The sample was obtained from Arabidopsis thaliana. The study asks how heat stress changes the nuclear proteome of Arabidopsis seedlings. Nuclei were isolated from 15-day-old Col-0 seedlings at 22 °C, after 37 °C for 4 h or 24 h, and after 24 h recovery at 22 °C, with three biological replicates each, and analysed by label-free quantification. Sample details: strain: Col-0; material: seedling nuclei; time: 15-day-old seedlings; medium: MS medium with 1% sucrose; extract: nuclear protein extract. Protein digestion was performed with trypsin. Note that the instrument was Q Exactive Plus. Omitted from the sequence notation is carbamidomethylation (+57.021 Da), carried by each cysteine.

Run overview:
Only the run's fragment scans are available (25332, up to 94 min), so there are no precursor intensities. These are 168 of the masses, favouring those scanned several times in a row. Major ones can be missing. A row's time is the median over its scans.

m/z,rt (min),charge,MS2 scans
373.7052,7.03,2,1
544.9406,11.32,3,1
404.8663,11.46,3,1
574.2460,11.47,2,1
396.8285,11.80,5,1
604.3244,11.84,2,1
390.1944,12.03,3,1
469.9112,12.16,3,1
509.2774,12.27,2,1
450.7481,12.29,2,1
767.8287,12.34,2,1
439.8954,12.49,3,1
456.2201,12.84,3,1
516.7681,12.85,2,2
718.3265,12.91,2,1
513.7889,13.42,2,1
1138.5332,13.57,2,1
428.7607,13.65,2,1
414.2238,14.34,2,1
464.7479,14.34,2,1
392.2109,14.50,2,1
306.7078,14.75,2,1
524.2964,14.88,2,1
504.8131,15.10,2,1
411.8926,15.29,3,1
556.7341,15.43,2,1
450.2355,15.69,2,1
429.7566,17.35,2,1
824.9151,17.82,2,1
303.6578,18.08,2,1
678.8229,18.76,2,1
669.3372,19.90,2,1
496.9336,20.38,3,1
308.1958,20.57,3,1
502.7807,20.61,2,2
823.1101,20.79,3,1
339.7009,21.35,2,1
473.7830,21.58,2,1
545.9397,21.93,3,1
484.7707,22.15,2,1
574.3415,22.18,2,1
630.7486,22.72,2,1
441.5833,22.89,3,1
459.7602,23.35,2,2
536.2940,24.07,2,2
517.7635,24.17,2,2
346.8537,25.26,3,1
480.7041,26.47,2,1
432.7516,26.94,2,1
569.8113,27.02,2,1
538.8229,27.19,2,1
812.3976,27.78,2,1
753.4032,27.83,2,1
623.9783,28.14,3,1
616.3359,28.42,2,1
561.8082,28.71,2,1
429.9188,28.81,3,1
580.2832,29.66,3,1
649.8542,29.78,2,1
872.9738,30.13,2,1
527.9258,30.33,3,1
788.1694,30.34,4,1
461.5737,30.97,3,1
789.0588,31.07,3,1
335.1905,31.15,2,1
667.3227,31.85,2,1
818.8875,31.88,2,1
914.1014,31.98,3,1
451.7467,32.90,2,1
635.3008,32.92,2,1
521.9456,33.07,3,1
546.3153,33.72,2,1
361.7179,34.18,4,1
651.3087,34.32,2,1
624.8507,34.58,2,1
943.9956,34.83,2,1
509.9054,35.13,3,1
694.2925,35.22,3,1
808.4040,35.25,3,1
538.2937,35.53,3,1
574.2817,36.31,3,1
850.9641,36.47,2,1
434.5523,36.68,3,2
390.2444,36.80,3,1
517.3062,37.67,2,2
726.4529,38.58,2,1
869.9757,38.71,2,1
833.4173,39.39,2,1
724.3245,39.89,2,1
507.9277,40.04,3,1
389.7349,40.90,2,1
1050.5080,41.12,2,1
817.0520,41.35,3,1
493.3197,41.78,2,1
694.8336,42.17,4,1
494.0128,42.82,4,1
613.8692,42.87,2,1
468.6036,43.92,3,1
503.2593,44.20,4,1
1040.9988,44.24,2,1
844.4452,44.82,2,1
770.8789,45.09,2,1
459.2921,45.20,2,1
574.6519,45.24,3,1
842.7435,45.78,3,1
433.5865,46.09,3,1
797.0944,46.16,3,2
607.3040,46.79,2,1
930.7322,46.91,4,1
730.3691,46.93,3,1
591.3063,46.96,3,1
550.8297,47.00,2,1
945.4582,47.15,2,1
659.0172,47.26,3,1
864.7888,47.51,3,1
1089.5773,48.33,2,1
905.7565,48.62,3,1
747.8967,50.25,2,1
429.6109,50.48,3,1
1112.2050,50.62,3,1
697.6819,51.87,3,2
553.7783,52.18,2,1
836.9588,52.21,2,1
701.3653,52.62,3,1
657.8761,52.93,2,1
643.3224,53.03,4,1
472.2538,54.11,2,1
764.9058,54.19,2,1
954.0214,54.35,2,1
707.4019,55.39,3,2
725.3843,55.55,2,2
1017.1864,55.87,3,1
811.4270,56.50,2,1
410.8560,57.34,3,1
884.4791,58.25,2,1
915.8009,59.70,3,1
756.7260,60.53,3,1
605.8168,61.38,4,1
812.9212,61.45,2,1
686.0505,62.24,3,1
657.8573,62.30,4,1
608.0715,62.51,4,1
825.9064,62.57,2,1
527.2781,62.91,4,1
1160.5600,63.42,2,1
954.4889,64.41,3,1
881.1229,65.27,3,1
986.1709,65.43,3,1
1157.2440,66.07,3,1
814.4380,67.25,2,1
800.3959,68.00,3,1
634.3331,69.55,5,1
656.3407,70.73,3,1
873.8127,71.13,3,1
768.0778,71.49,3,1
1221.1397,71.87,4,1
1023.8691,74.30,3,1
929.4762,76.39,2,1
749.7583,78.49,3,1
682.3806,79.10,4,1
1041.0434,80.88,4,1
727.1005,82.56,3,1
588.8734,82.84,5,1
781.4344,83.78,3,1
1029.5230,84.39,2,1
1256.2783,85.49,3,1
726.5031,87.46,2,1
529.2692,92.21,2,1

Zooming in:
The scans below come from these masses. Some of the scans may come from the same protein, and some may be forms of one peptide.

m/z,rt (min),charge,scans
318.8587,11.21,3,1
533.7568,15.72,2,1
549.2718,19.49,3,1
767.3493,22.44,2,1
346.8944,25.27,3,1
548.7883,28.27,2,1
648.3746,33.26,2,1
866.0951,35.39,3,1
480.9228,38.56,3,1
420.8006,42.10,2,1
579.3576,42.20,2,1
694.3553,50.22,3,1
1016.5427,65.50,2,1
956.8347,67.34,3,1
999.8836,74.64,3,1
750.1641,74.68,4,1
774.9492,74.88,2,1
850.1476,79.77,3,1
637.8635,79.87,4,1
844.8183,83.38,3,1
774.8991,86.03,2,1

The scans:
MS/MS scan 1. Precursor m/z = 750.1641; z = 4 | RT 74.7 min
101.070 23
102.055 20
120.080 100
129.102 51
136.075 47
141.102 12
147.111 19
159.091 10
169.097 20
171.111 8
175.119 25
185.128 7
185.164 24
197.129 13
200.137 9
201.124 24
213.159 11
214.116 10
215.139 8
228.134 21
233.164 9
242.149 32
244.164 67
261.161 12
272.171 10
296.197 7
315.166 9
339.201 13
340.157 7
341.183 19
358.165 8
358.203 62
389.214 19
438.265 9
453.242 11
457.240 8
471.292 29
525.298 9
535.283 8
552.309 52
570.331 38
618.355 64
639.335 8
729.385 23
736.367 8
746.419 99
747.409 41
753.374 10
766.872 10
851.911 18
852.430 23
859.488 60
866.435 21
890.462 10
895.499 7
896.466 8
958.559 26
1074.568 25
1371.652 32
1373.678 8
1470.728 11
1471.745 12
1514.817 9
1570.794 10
Peptide call: VGVNSIPAIEEVNIFKDDVVIQFINPK
Posterior probability: 0.90
From: Nascent polypeptide-associated complex subunit beta (At1g73230, Q9CAT7)
Annotation:
120.080,imm. F
746.419,y6
244.164,y2
618.355,y5
358.203,y3
859.488,y7
552.309,b6-H2O
129.102,a2
570.331,b6
242.149,int. IQ
471.292,y4
958.559,y8
201.124,int. SI
185.164,int. VI-CO
729.385,y6-NH3
101.070,imm. Q
228.134,int. NI
102.055,imm. E
169.097,int. PA
147.111,y1
389.214,int. IQF
341.183,y3-NH3
141.102,int. PA-CO
213.159,int. VI
214.116,int. VN
200.137,int. NI-CO
315.166,int. NSI
457.240,b5
639.335,int. PAIEEV
185.128,int. AI
895.499,y15²⁺

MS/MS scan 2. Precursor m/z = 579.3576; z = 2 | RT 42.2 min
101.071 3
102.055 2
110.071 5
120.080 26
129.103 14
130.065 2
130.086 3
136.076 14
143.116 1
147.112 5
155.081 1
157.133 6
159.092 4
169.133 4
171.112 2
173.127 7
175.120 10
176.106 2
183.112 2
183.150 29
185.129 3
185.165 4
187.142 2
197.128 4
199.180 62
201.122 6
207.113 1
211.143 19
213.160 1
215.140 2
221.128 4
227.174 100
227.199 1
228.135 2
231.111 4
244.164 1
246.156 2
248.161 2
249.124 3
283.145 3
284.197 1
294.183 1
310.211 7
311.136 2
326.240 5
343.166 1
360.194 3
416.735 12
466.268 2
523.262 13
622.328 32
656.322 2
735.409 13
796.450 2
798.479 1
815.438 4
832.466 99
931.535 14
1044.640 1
Peptide call: ILVPIVYNAR
Posterior probability: 0.99
From: DUF7733 domain-containing protein (At5g52420, A0A178UH76)
Annotation:
227.174,b2
832.466,y7
199.180,a2
622.328,y5
183.150,int. PI-CO
211.143,int. PI
136.076,imm. Y
931.535,y8
523.262,y4
735.409,y6
416.735,y7²⁺
175.120,y1
310.211,int. LVP
326.240,b3
197.128,int. VP
185.165,int. LV-CO
815.438,y7-NH3
169.133,int. VP-CO
360.194,y3
466.268,y8²⁺
246.156,y2
213.160,int. LV
1044.640,y9
343.166,y3-NH3

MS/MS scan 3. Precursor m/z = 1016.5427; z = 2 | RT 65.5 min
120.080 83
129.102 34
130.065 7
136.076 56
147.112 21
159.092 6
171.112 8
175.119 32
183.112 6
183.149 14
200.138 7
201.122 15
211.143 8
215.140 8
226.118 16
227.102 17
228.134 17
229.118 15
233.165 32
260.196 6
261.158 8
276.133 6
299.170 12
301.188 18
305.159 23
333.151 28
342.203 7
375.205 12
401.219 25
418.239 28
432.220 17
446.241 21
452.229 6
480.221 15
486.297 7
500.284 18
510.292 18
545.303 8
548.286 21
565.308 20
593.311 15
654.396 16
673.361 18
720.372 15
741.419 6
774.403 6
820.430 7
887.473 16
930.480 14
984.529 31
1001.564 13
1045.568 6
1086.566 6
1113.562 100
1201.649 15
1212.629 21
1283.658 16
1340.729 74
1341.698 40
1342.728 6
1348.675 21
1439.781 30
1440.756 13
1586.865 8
Peptide call: FLGGAFVGAVPELTYSYLK
Posterior probability: 0.99
From: Initiation factor 4F subunit (DUF1350) (T18D12_110, Q9M236)
Annotation:
1113.562,y9
120.080,imm. F
1340.729,y12
136.076,imm. Y
1341.698,b14-H2O
129.102,y1-H2O
233.165,a2
1439.781,y13
446.241,b5
548.286,y9-H2O²⁺
147.112,y1
1212.629,y10
673.361,y5
510.292,y4
227.102,int. PE
228.134,int. LGG
887.473,y7
593.311,b6
375.205,b4
299.170,int. LGGA
1586.865,y14
215.140,int. LT
261.158,b2
171.112,int. LG
820.430,b9
260.196,y2
276.133,int. GAF
774.403,y6

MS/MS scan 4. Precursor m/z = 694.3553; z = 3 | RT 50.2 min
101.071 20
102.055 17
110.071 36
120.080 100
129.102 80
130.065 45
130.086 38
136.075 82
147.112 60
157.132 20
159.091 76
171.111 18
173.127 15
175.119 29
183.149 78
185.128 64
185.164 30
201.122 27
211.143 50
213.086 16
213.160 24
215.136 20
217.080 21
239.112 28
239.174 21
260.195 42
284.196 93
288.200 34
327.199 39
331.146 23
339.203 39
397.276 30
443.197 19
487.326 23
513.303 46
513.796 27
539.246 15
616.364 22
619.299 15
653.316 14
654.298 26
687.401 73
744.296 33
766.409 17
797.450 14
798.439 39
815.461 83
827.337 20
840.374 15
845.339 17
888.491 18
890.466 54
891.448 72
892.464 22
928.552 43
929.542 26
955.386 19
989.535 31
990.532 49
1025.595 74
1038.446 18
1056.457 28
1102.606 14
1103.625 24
Peptide call: NPHTGFWDTPLQAENILK
Posterior probability: 0.99
From: Small ribosomal subunit protein mS29 (At1g16870, A0A654EAI6)
Annotation:
120.080,imm. F
815.461,y7
129.102,y1-H2O
159.091,imm. W
1025.595,y9
687.401,y6
147.112,y1
513.303,y9²⁺
928.552,y8
260.195,y2
798.439,y7-NH3
339.203,int. PLQ
130.086,y1-NH3
110.071,imm. H
1056.457,b9
654.298,b6
331.146,b3-H2O
487.326,y4
616.364,y5
101.071,imm. Q
1038.446,b9-H2O
102.055,imm. E
840.374,b7
797.450,y7-H2O

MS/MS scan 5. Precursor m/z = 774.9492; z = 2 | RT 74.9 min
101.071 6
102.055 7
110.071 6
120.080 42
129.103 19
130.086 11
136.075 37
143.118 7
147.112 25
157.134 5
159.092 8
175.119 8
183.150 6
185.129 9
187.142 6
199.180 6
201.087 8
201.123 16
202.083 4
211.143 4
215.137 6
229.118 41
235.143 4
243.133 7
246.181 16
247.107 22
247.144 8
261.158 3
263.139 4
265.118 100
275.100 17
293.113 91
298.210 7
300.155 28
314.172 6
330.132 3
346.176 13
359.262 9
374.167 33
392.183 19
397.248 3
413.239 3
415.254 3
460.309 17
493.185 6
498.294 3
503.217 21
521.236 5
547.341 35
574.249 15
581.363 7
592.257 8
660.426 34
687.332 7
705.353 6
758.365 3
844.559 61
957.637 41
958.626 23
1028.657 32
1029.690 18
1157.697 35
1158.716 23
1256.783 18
Peptide call: EYVEALALLSTLVK
Posterior probability: 0.99
From: 26S proteasome non-ATPase regulatory subunit 11 homolog (RPN6, Q9LP45)
Annotation:
265.118,a2
293.113,b2
844.559,y8
229.118,int. VE
957.637,y9
136.075,imm. Y
547.341,y5
1157.697,y11
660.426,y6
374.167,b3-H2O
1028.657,y10
300.155,int. VEA
147.112,y1
503.217,b4-H2O
129.103,y1-H2O
392.183,b3
1256.783,y12
275.100,b2-H2O
460.309,y4
201.123,int. LS
246.181,y2
574.249,b5-H2O
130.086,y1-NH3
185.129,int. AL
359.262,y3
592.257,b5
201.087,int. EA
687.332,b6-H2O
298.210,int. LAL
102.055,a1
705.353,b6
314.172,int. EAL
215.137,int. TL
187.142,int. TL-CO
157.134,int. AL-CO
263.139,int. YV
235.143,int. YV-CO
758.365,b7-H2O
415.254,int. LLST
413.239,int. VEAL

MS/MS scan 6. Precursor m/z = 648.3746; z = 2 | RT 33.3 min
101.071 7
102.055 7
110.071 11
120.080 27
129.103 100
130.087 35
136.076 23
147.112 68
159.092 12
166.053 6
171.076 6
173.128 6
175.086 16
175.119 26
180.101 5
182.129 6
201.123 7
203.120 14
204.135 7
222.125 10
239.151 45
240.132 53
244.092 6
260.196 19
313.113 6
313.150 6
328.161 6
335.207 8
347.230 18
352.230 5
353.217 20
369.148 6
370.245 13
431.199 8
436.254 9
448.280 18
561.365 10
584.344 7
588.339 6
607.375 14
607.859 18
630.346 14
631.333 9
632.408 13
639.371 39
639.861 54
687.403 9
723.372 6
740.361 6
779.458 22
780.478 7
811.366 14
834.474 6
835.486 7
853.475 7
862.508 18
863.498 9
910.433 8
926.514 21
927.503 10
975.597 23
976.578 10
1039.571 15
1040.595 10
Peptide call: QKIM[Oxidation]FALTSIK
Posterior probability: 0.99
From: Small ribosomal subunit protein uS13z/uS13y/uS13x (RPS18A, P34788)
Annotation:
129.103,y1-H2O
147.112,y1
639.861,precursor-NH3²⁺
240.132,b2-NH3
239.151,b2-H2O
639.371,precursor-H2O²⁺
130.087,y1-NH3
120.080,imm. F
779.458,y7
926.514,y8
353.217,b3-NH3
260.196,y2
347.230,y3
862.508,y8-CH4SO
448.280,y4
1039.571,y9
632.408,y6
370.245,b3
561.365,y5
201.123,int. SI
101.071,a1
584.344,y10²⁺
173.128,int. SI-CO
352.230,b3-H2O

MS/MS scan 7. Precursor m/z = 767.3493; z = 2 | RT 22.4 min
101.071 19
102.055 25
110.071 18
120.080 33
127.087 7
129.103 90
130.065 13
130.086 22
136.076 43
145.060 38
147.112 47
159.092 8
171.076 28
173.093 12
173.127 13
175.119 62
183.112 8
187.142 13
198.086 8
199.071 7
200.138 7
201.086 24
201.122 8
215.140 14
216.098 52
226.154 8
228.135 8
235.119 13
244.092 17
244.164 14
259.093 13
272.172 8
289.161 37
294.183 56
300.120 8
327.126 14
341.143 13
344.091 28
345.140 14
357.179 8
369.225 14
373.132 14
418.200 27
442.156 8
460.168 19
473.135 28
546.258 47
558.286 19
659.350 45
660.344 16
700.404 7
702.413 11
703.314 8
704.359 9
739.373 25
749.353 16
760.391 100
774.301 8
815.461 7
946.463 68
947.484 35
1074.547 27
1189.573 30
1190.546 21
Peptide call: unidentified

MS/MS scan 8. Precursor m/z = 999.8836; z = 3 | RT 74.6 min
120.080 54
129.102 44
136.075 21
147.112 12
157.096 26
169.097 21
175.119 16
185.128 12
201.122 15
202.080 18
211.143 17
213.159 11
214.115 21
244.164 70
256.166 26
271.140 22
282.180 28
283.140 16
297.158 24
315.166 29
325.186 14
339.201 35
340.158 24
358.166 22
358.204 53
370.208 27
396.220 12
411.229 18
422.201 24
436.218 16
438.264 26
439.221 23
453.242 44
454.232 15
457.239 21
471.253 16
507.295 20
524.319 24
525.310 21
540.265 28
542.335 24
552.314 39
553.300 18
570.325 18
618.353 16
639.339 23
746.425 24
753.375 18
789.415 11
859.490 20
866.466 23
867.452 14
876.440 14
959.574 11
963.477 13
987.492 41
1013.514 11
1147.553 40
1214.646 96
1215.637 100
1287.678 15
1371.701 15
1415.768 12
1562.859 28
Same neutral mass as scan 1, at another charge and at about the same time. Recurring here: that scan's b5, b6, y1, y2, y3, y5, y6 and y7.
Peptide call: VGVNSIPAIEEVNIFKDDVVIQFINPK
Posterior probability: 0.99
From: Nascent polypeptide-associated complex subunit beta (At1g73230, Q9CAT7)
Annotation:
1214.646,y21²⁺
244.164,y2
120.080,imm. F
358.204,y3
129.102,a2
552.314,b6-H2O
315.166,int. NSI
1562.859,y13
540.265,int. PAIEE
282.180,int. IPA
370.208,b4
256.166,b3
157.096,b2
746.425,y6
439.221,b5-H2O
271.140,int. GVN
457.239,b5
859.490,y7
553.300,b6-NH3
570.325,b6
618.353,y5
1371.701,y24²⁺
1287.678,y11
325.186,int. INP
1415.768,y12
147.112,y1

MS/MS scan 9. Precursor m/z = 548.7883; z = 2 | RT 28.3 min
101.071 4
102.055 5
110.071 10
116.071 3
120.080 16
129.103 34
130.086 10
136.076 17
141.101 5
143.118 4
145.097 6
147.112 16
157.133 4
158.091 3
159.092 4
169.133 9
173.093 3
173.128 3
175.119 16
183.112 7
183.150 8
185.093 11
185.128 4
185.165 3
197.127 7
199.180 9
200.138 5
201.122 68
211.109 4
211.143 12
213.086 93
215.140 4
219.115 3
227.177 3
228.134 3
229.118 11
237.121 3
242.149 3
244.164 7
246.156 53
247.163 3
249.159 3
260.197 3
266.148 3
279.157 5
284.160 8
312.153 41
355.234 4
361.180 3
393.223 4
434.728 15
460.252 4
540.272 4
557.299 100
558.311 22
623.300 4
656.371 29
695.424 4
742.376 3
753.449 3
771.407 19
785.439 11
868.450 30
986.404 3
Peptide call: DLPDVPVDAR
Posterior probability: 0.99
From: Small ribosomal subunit protein mS29 (At1g16870, A0A654EAI6)
Annotation:
557.299,y5
213.086,int. PD
201.122,a2
246.156,y2
312.153,int. PDV
868.450,y8
656.371,y6
771.407,y7
175.119,y1
434.728,y8²⁺
211.143,int. LP
185.093,int. PD-CO
229.118,b2
169.133,int. VP-CO
183.150,int. LP-CO
197.127,int. VP
279.157,y5²⁺
211.109,b2-H2O
540.272,b5
623.300,int. PDVPVD
460.252,y4
361.180,y3
158.091,y1-NH3

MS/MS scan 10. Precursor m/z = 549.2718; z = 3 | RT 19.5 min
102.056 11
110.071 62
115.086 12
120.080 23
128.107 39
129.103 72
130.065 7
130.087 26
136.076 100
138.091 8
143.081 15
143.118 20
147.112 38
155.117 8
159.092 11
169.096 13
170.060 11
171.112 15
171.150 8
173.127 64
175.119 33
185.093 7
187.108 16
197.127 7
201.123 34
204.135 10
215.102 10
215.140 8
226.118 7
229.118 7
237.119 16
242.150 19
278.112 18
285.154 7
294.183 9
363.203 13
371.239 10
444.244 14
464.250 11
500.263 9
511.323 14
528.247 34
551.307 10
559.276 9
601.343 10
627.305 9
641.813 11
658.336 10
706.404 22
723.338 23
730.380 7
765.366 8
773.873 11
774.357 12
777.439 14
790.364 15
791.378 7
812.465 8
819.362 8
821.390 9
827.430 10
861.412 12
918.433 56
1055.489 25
Peptide call: VTYGGIHGAYYTSTR
Posterior probability: 0.99
From: Myeloid leukemia factor (At2g45370, F4IG49)
Annotation:
136.076,imm. Y
173.127,a2
110.071,imm. H
918.433,y8
201.123,b2
528.247,y9²⁺
175.119,y1
1055.489,y9
723.338,y13²⁺
143.118,int. GI-CO
278.112,int. YGG
790.364,y6
171.112,int. GI
363.203,y3
861.412,y7
773.873,y14²⁺
641.813,y12²⁺
464.250,y4
627.305,y5
765.366,y14-NH3²⁺
Likely also present: AAVAAAENGLAPTHPVR (3+, m/z 548.97): b2 143.081, b3 242.150, y3 371.239, y6 706.404, y7 777.439

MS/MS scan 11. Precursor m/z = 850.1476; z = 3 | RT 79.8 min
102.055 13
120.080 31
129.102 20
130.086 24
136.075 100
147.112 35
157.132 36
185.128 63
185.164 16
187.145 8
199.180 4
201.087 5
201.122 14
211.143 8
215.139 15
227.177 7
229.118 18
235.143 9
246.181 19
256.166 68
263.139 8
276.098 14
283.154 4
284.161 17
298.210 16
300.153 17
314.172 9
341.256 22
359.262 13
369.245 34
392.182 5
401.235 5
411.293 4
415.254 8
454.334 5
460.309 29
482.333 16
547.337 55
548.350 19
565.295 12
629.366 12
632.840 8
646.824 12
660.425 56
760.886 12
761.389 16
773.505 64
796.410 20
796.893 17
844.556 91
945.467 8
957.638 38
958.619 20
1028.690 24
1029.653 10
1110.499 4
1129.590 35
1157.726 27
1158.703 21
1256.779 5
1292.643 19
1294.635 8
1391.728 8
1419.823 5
Against scan 5, this peptide measures about 999.54 Da heavier. Recurring here: that scan's y2, y3, y4, y5, y6, y8, y9 and y12. Moved by the same mass: that scan's b2 to 1292.643 (b11 here), b3 to 1391.728 (b12 here).
Peptide call: LAALLM[Oxidation]ENKEYVEALALLSTLVK
Posterior probability: 0.99
From: 26S proteasome non-ATPase regulatory subunit 11 homolog (RPN6, Q9LP45)
Annotation:
136.075,imm. Y
844.556,y8
256.166,b3
773.505,y7
185.128,b2
660.425,y6
547.337,y5
957.638,y9
157.132,a2
147.112,y1
1129.590,b10
369.245,b4
460.309,y4
1157.726,y11
1028.690,y10
130.086,y1-NH3
341.256,y3-H2O
129.102,y1-H2O
796.410,b14²⁺
1292.643,b11
246.181,y2
229.118,int. VE
300.153,int. VEA
298.210,int. ALL
482.333,b5
761.389,b13²⁺ M+1
215.139,int. TL
201.122,int. LS
359.262,y3
102.055,imm. E
646.824,b11²⁺
760.886,b13²⁺
565.295,b10²⁺
629.366,b6
314.172,int. EAL
235.143,int. YV-CO
187.145,int. TL-CO
263.139,int. YV
415.254,int. LLST
1391.728,b12
227.177,int. LL
392.182,int. EYV
1419.823,y13
201.087,int. EA
454.334,a5
1256.779,y12
401.235,int. STLV
199.180,int. LL-CO
411.293,int. LALL

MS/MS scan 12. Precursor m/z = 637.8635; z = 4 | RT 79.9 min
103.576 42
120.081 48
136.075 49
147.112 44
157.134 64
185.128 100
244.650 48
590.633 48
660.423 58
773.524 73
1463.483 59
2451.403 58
The same neutral mass as scan 11, in a different charge state and at about the same time. Recurring here: scan 11's b2, y1 and y6.
Peptide call: LAALLM[Oxidation]ENKEYVEALALLSTLVK
Posterior probability: 0.60
From: 26S proteasome non-ATPase regulatory subunit 11 homolog (RPN6, Q9LP45), if the peptide is right
Annotation:
185.128,b2
773.524,y7
157.134,a2
660.423,y6
136.075,imm. Y
147.112,y1

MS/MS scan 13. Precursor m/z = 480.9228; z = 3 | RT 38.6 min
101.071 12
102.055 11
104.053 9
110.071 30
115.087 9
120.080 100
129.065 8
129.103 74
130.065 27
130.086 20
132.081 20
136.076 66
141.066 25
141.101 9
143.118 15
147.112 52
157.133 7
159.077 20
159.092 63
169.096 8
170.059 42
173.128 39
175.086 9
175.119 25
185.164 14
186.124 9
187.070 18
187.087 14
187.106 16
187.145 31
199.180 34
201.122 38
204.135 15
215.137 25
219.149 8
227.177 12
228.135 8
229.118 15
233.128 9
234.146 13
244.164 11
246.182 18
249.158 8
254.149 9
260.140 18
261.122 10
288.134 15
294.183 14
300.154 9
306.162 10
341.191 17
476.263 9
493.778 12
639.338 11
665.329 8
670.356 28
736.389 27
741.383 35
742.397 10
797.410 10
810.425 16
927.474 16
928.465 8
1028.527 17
Peptide call: ADIITWASLEHGK
Posterior probability: 0.99
From: Protein SGT1 homolog A (SGT1A, Q9SUR9)
Annotation:
129.103,y1-H2O
159.092,imm. W
147.112,y1
741.383,y7
110.071,imm. H
670.356,y6
159.077,a2
130.086,y1-NH3
187.070,b2
341.191,y3
1028.527,y9
927.474,y8
187.106,y2-NH3
204.135,y2
102.055,imm. E
300.154,b3
186.124,y2-H2O

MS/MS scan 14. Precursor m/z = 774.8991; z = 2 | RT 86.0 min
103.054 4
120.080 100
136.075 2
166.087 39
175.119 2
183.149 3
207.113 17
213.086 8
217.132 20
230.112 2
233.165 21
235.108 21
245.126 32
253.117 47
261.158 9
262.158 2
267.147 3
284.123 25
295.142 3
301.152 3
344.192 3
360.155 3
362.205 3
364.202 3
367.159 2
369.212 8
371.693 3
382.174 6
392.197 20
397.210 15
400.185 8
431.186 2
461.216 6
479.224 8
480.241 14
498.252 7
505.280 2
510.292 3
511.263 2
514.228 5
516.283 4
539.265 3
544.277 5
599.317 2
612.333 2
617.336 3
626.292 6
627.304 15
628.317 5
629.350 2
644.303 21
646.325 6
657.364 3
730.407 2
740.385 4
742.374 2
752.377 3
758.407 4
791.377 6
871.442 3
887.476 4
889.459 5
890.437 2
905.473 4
Peptide call: LFPDALTFPFFSF
Posterior probability: 0.90
From: Photosystem I reaction center subunit IX (psaJ, P56769)
Annotation:
120.080,imm. F
253.117,y2
166.087,y1
245.126,int. FP
284.123,int. PDA
644.303,y5
235.108,y2-H2O
233.165,a2
392.197,int. FPF
217.132,int. FP-CO
397.210,int. PDAL
261.158,b2
400.185,y3
213.086,int. PD
498.252,int. PDALT
791.377,y6
382.174,y3-H2O
626.292,y5-H2O
544.277,b5
905.473,b8
887.476,b8-H2O
758.407,b7
516.283,a5
740.385,b7-H2O
267.147,int. FF-CO
657.364,b6
362.205,int. LTF
360.155,int. FPD
539.265,int. FPFF
295.142,int. FF
730.407,a7

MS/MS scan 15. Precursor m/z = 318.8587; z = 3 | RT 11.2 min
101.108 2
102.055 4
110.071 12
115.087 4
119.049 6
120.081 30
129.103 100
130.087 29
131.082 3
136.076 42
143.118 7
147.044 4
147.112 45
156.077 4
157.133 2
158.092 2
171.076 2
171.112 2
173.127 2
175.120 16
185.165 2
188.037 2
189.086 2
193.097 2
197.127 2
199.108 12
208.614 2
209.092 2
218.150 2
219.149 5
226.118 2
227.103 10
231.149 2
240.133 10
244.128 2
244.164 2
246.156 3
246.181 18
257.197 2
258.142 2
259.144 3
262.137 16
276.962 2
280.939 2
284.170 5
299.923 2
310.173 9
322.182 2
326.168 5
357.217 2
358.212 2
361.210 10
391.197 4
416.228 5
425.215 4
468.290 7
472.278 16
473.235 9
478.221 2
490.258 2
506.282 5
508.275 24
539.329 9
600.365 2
Peptide call: no confident match

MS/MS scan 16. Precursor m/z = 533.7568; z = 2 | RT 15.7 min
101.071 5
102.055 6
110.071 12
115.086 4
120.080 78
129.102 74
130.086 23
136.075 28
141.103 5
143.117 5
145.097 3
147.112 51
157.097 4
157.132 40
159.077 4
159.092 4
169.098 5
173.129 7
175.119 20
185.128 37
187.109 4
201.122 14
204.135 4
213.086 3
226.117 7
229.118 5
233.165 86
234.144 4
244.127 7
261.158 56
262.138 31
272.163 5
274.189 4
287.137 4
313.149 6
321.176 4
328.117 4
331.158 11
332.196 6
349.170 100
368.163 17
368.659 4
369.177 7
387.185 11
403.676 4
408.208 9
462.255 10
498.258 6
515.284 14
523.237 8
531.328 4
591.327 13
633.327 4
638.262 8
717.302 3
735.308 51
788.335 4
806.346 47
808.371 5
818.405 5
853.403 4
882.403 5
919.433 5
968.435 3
Peptide call: FLAPDDSSSK
Posterior probability: 0.99
From: Probable pectate lyase 22 (At5g63180, Q93Z25)
Annotation:
233.165,a2
120.080,imm. F
129.102,y1-H2O
261.158,b2
147.112,y1
735.308,y7
806.346,y8
157.132,int. LA-CO
185.128,int. LA
130.086,y1-NH3
368.163,y7²⁺
408.208,y4
523.237,y5
638.262,y6
332.196,b3
169.098,int. AP
919.433,y9
141.103,int. AP-CO
234.144,y2
321.176,y3
788.335,y8-H2O
403.676,y8²⁺
213.086,int. PD
717.302,y7-H2O

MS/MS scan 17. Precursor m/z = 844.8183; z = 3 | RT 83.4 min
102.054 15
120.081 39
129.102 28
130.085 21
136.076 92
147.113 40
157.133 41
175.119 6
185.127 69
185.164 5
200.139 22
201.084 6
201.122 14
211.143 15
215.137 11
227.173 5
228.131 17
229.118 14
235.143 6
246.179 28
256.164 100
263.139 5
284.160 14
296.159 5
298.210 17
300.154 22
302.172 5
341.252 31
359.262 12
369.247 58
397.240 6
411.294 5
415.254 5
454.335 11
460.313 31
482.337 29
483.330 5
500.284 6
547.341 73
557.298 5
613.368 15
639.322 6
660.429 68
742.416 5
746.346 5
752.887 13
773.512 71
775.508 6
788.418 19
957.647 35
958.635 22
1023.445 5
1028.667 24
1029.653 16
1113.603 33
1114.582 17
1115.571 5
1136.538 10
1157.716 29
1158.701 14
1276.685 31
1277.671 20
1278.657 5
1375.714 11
Compared with scan 11, the neutral mass is about 15.99 Da lighter. The peaks in common include that scan's y3, y4, y5, y6, y7, y9, y10 and y11. Shifted by that mass, divided by the ion's charge: that scan's b6 to 613.368, b10 to 1113.603, b10²⁺ to 557.298, b12 to 1375.714, b13²⁺ to 752.887.
Peptide call: LAALLMENKEYVEALALLSTLVK
Posterior probability: 0.99
From: 26S proteasome non-ATPase regulatory subunit 11 homolog (RPN6, Q9LP45)
Annotation:
256.164,b3
136.076,imm. Y
547.341,y5
773.512,y7
185.127,b2
660.429,y6
369.247,b4
157.133,a2
147.113,y1
957.647,y9
1113.603,b10
341.252,y3-H2O
460.313,y4
1276.685,b11
1157.716,y11
482.337,b5
246.179,y2
129.102,y1-H2O
1028.667,y10
300.154,int. VEA
130.085,y1-NH3
788.418,b14²⁺
298.210,int. ALL
102.054,imm. E
613.368,b6
201.122,int. LS
229.118,int. VE
284.160,int. LST-H2O
752.887,b13²⁺
359.262,y3
454.335,a5
215.137,int. TL
1375.714,b12
235.143,int. YV-CO
201.084,int. EA
302.172,int. LST
227.173,int. LL
415.254,int. LLST
557.298,b10²⁺
263.139,int. YV
411.294,int. LALL
742.416,b7

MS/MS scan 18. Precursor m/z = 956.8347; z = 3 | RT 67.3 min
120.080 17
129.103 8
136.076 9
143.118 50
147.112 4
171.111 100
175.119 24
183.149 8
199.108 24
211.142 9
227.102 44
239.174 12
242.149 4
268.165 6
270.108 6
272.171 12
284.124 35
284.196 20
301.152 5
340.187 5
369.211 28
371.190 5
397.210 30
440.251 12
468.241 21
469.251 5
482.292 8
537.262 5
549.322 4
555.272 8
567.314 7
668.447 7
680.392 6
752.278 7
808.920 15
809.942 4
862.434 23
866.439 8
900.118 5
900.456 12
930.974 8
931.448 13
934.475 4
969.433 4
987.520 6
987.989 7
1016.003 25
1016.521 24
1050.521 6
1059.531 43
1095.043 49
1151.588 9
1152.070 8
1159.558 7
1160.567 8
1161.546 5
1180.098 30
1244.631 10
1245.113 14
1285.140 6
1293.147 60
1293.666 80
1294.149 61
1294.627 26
Peptide call: AVLPEGLASGIEDEFNESWRPALLVR
Posterior probability: 0.99
From: Small ribosomal subunit protein mS29 (At1g16870, A0A654EAI6)
Annotation:
171.111,b2
1293.147,y23²⁺
143.118,a2
1095.043,y19²⁺
227.102,int. PE
1059.531,y18²⁺
284.124,int. PEG
1180.098,y21²⁺
1016.003,y17²⁺
199.108,int. PE-CO
175.119,y1
862.434,y23³⁺
468.241,int. PEGLA
284.196,b3
120.080,imm. F
808.920,y13²⁺
1244.631,y22²⁺
211.142,int. LP
1151.588,y20²⁺
555.272,int. PEGLAS
183.149,int. LP-CO
866.439,y14²⁺
930.974,y15²⁺
668.447,y6
567.314,b6
680.392,b7
987.520,y16²⁺
1050.521,y18-H2O²⁺
340.187,int. LPE
371.190,int. EGLA
242.149,int. GLA

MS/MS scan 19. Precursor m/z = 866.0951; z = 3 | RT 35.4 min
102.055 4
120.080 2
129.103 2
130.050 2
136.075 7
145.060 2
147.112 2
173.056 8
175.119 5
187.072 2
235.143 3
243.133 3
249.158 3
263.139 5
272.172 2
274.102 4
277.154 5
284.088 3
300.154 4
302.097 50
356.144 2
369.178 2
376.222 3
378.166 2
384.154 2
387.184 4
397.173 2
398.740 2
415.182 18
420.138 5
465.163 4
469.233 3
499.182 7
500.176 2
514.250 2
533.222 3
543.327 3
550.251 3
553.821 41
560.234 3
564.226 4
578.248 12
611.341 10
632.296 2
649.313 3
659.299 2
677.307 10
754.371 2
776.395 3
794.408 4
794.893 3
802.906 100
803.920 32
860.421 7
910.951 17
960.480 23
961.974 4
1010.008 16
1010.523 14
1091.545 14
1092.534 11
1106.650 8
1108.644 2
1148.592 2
Peptide call: DGEIYVVTDPGNDDPVNPRPGTLR
Posterior probability: 0.99
From: Probable pectate lyase 22 (At5g63180, Q93Z25)
Annotation:
802.906,y15²⁺
302.097,b3
553.821,y10²⁺
960.480,y18²⁺
415.182,b4
910.951,y17²⁺
1010.008,y19²⁺
1091.545,y20²⁺
578.248,b5
677.307,b6
611.341,y11²⁺
173.056,b2
1106.650,y10
860.421,y16²⁺
136.075,imm. Y
277.154,int. IY
263.139,int. YV
175.119,y1
794.408,y15-NH3²⁺
274.102,a3
387.184,a4
102.055,imm. E
300.154,int. GEI
550.251,a5
249.158,int. IY-CO
235.143,int. YV-CO
284.088,b3-H2O
376.222,int. IYV
543.327,y5
243.133,int. EI
560.234,b5-H2O
776.395,b7
397.173,b4-H2O
187.072,int. GE
145.060,a2
384.154,int. DPGN
659.299,b6-H2O
754.371,y14²⁺
398.740,y7²⁺

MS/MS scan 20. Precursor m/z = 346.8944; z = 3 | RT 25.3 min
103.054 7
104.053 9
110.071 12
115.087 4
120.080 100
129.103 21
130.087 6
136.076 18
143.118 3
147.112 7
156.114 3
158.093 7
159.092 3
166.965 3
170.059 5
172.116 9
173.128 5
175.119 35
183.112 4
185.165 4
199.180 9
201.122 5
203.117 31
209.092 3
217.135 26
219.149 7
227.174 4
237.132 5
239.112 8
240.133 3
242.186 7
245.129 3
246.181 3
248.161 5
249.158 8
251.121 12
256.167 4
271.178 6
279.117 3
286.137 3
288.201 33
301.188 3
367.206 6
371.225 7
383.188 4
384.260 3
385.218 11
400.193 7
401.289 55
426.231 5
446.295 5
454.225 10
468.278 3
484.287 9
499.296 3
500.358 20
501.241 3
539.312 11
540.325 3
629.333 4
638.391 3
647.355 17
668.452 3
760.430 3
Peptide call: LKEPAVLLR
Posterior probability: 0.99
From: V-type proton ATPase subunit E3 (VHA-E3, P0CAN7)
Annotation:
401.289,y3
175.119,y1
288.201,y2
500.358,y4
539.312,b5
242.186,b2
158.093,y1-NH3
371.225,b3
271.178,y2-NH3
384.260,y3-NH3
638.391,b6
668.452,y6
468.278,b4

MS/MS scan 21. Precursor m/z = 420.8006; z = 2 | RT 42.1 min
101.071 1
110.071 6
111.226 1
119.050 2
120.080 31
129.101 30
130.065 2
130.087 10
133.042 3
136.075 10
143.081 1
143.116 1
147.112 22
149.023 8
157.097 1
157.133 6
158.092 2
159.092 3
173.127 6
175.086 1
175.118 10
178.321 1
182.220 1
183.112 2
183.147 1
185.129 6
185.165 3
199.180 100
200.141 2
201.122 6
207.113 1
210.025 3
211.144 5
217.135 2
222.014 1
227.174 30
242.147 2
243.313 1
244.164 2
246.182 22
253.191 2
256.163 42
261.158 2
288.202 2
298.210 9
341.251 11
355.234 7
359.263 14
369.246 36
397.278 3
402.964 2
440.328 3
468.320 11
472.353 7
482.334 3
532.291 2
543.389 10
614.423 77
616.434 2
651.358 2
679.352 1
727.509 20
Peptide call: LLAALLVK
Posterior probability: 0.99
From: DEAD-box ATP-dependent RNA helicase 32 (RH32, Q9FFT9)
Annotation:
199.180,a2
614.423,y6
256.163,int. LAA
369.246,b4
129.101,y1-H2O
227.174,b2
147.112,y1
246.182,y2
727.509,y7
359.263,y3
543.389,y5
130.087,y1-NH3
298.210,b3
472.353,y4
185.129,int. LA
157.133,int. LA-CO
397.278,int. ALLV
482.334,b5
143.081,int. AA

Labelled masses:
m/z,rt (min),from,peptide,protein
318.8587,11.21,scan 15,unknown,-
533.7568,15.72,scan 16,FLAPDDSSSK,At5g63180
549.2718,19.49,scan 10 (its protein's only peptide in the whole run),VTYGGIHGAYYTSTR,Myeloid leukemia factor (F4IG49) (rests on one peptide)
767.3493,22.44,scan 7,unknown,-
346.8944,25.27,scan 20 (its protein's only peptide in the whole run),LKEPAVLLR,VHA-E3 (rests on one peptide)
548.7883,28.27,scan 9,DLPDVPVDAR,Small ribosomal subunit protein mS29 (A0A654EAI6)
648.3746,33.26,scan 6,QKIM[Oxidation]FALTSIK,RPS18A
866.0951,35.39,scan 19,DGEIYVVTDPGNDDPVNPRPGTLR,At5g63180
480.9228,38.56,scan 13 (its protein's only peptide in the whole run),ADIITWASLEHGK,SGT1A (rests on one peptide)
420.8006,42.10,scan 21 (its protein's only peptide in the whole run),LLAALLVK,RH32 (rests on one peptide)
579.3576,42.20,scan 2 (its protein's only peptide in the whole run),ILVPIVYNAR,DUF7733 domain-containing protein (A0A178UH76) (rests on one peptide)
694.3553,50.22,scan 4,NPHTGFWDTPLQAENILK,Small ribosomal subunit protein mS29 (A0A654EAI6)
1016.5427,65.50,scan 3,FLGGAFVGAVPELTYSYLK,Initiation factor 4F subunit (DUF1350) (Q9M236)
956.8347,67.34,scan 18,AVLPEGLASGIEDEFNESWRPALLVR,Small ribosomal subunit protein mS29 (A0A654EAI6)
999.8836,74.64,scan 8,VGVNSIPAIEEVNIFKDDVVIQFINPK,At1g73230
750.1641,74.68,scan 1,VGVNSIPAIEEVNIFKDDVVIQFINPK,At1g73230
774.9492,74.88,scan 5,EYVEALALLSTLVK,RPN6
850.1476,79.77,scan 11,LAALLM[Oxidation]ENKEYVEALALLSTLVK,RPN6
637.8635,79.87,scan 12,LAALLM[Oxidation]ENKEYVEALALLSTLVK (uncertain),"RPN6, if the peptide is right"
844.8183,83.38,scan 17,LAALLMENKEYVEALALLSTLVK,RPN6
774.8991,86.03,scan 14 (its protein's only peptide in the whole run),LFPDALTFPFFSF,psaJ (rests on one peptide)

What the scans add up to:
- Scans 4, 9 and 18: 3 peptides of Small ribosomal subunit protein mS29 (At1g16870, A0A654EAI6). These scans cover residues 152-177, 255-272 and 415-424 of its 480 residues.
- Scans 5, 11 and 17: 2 peptides of 26S proteasome non-ATPase regulatory subunit 11 homolog (RPN6, Q9LP45). These scans cover residues 130-152 of its 419 residues. Scan 12 may belong here too.
- Scans 16 and 19: 2 peptides of Probable pectate lyase 22 (At5g63180, Q93Z25). These scans cover residues 117-140 and 347-356 of its 432 residues.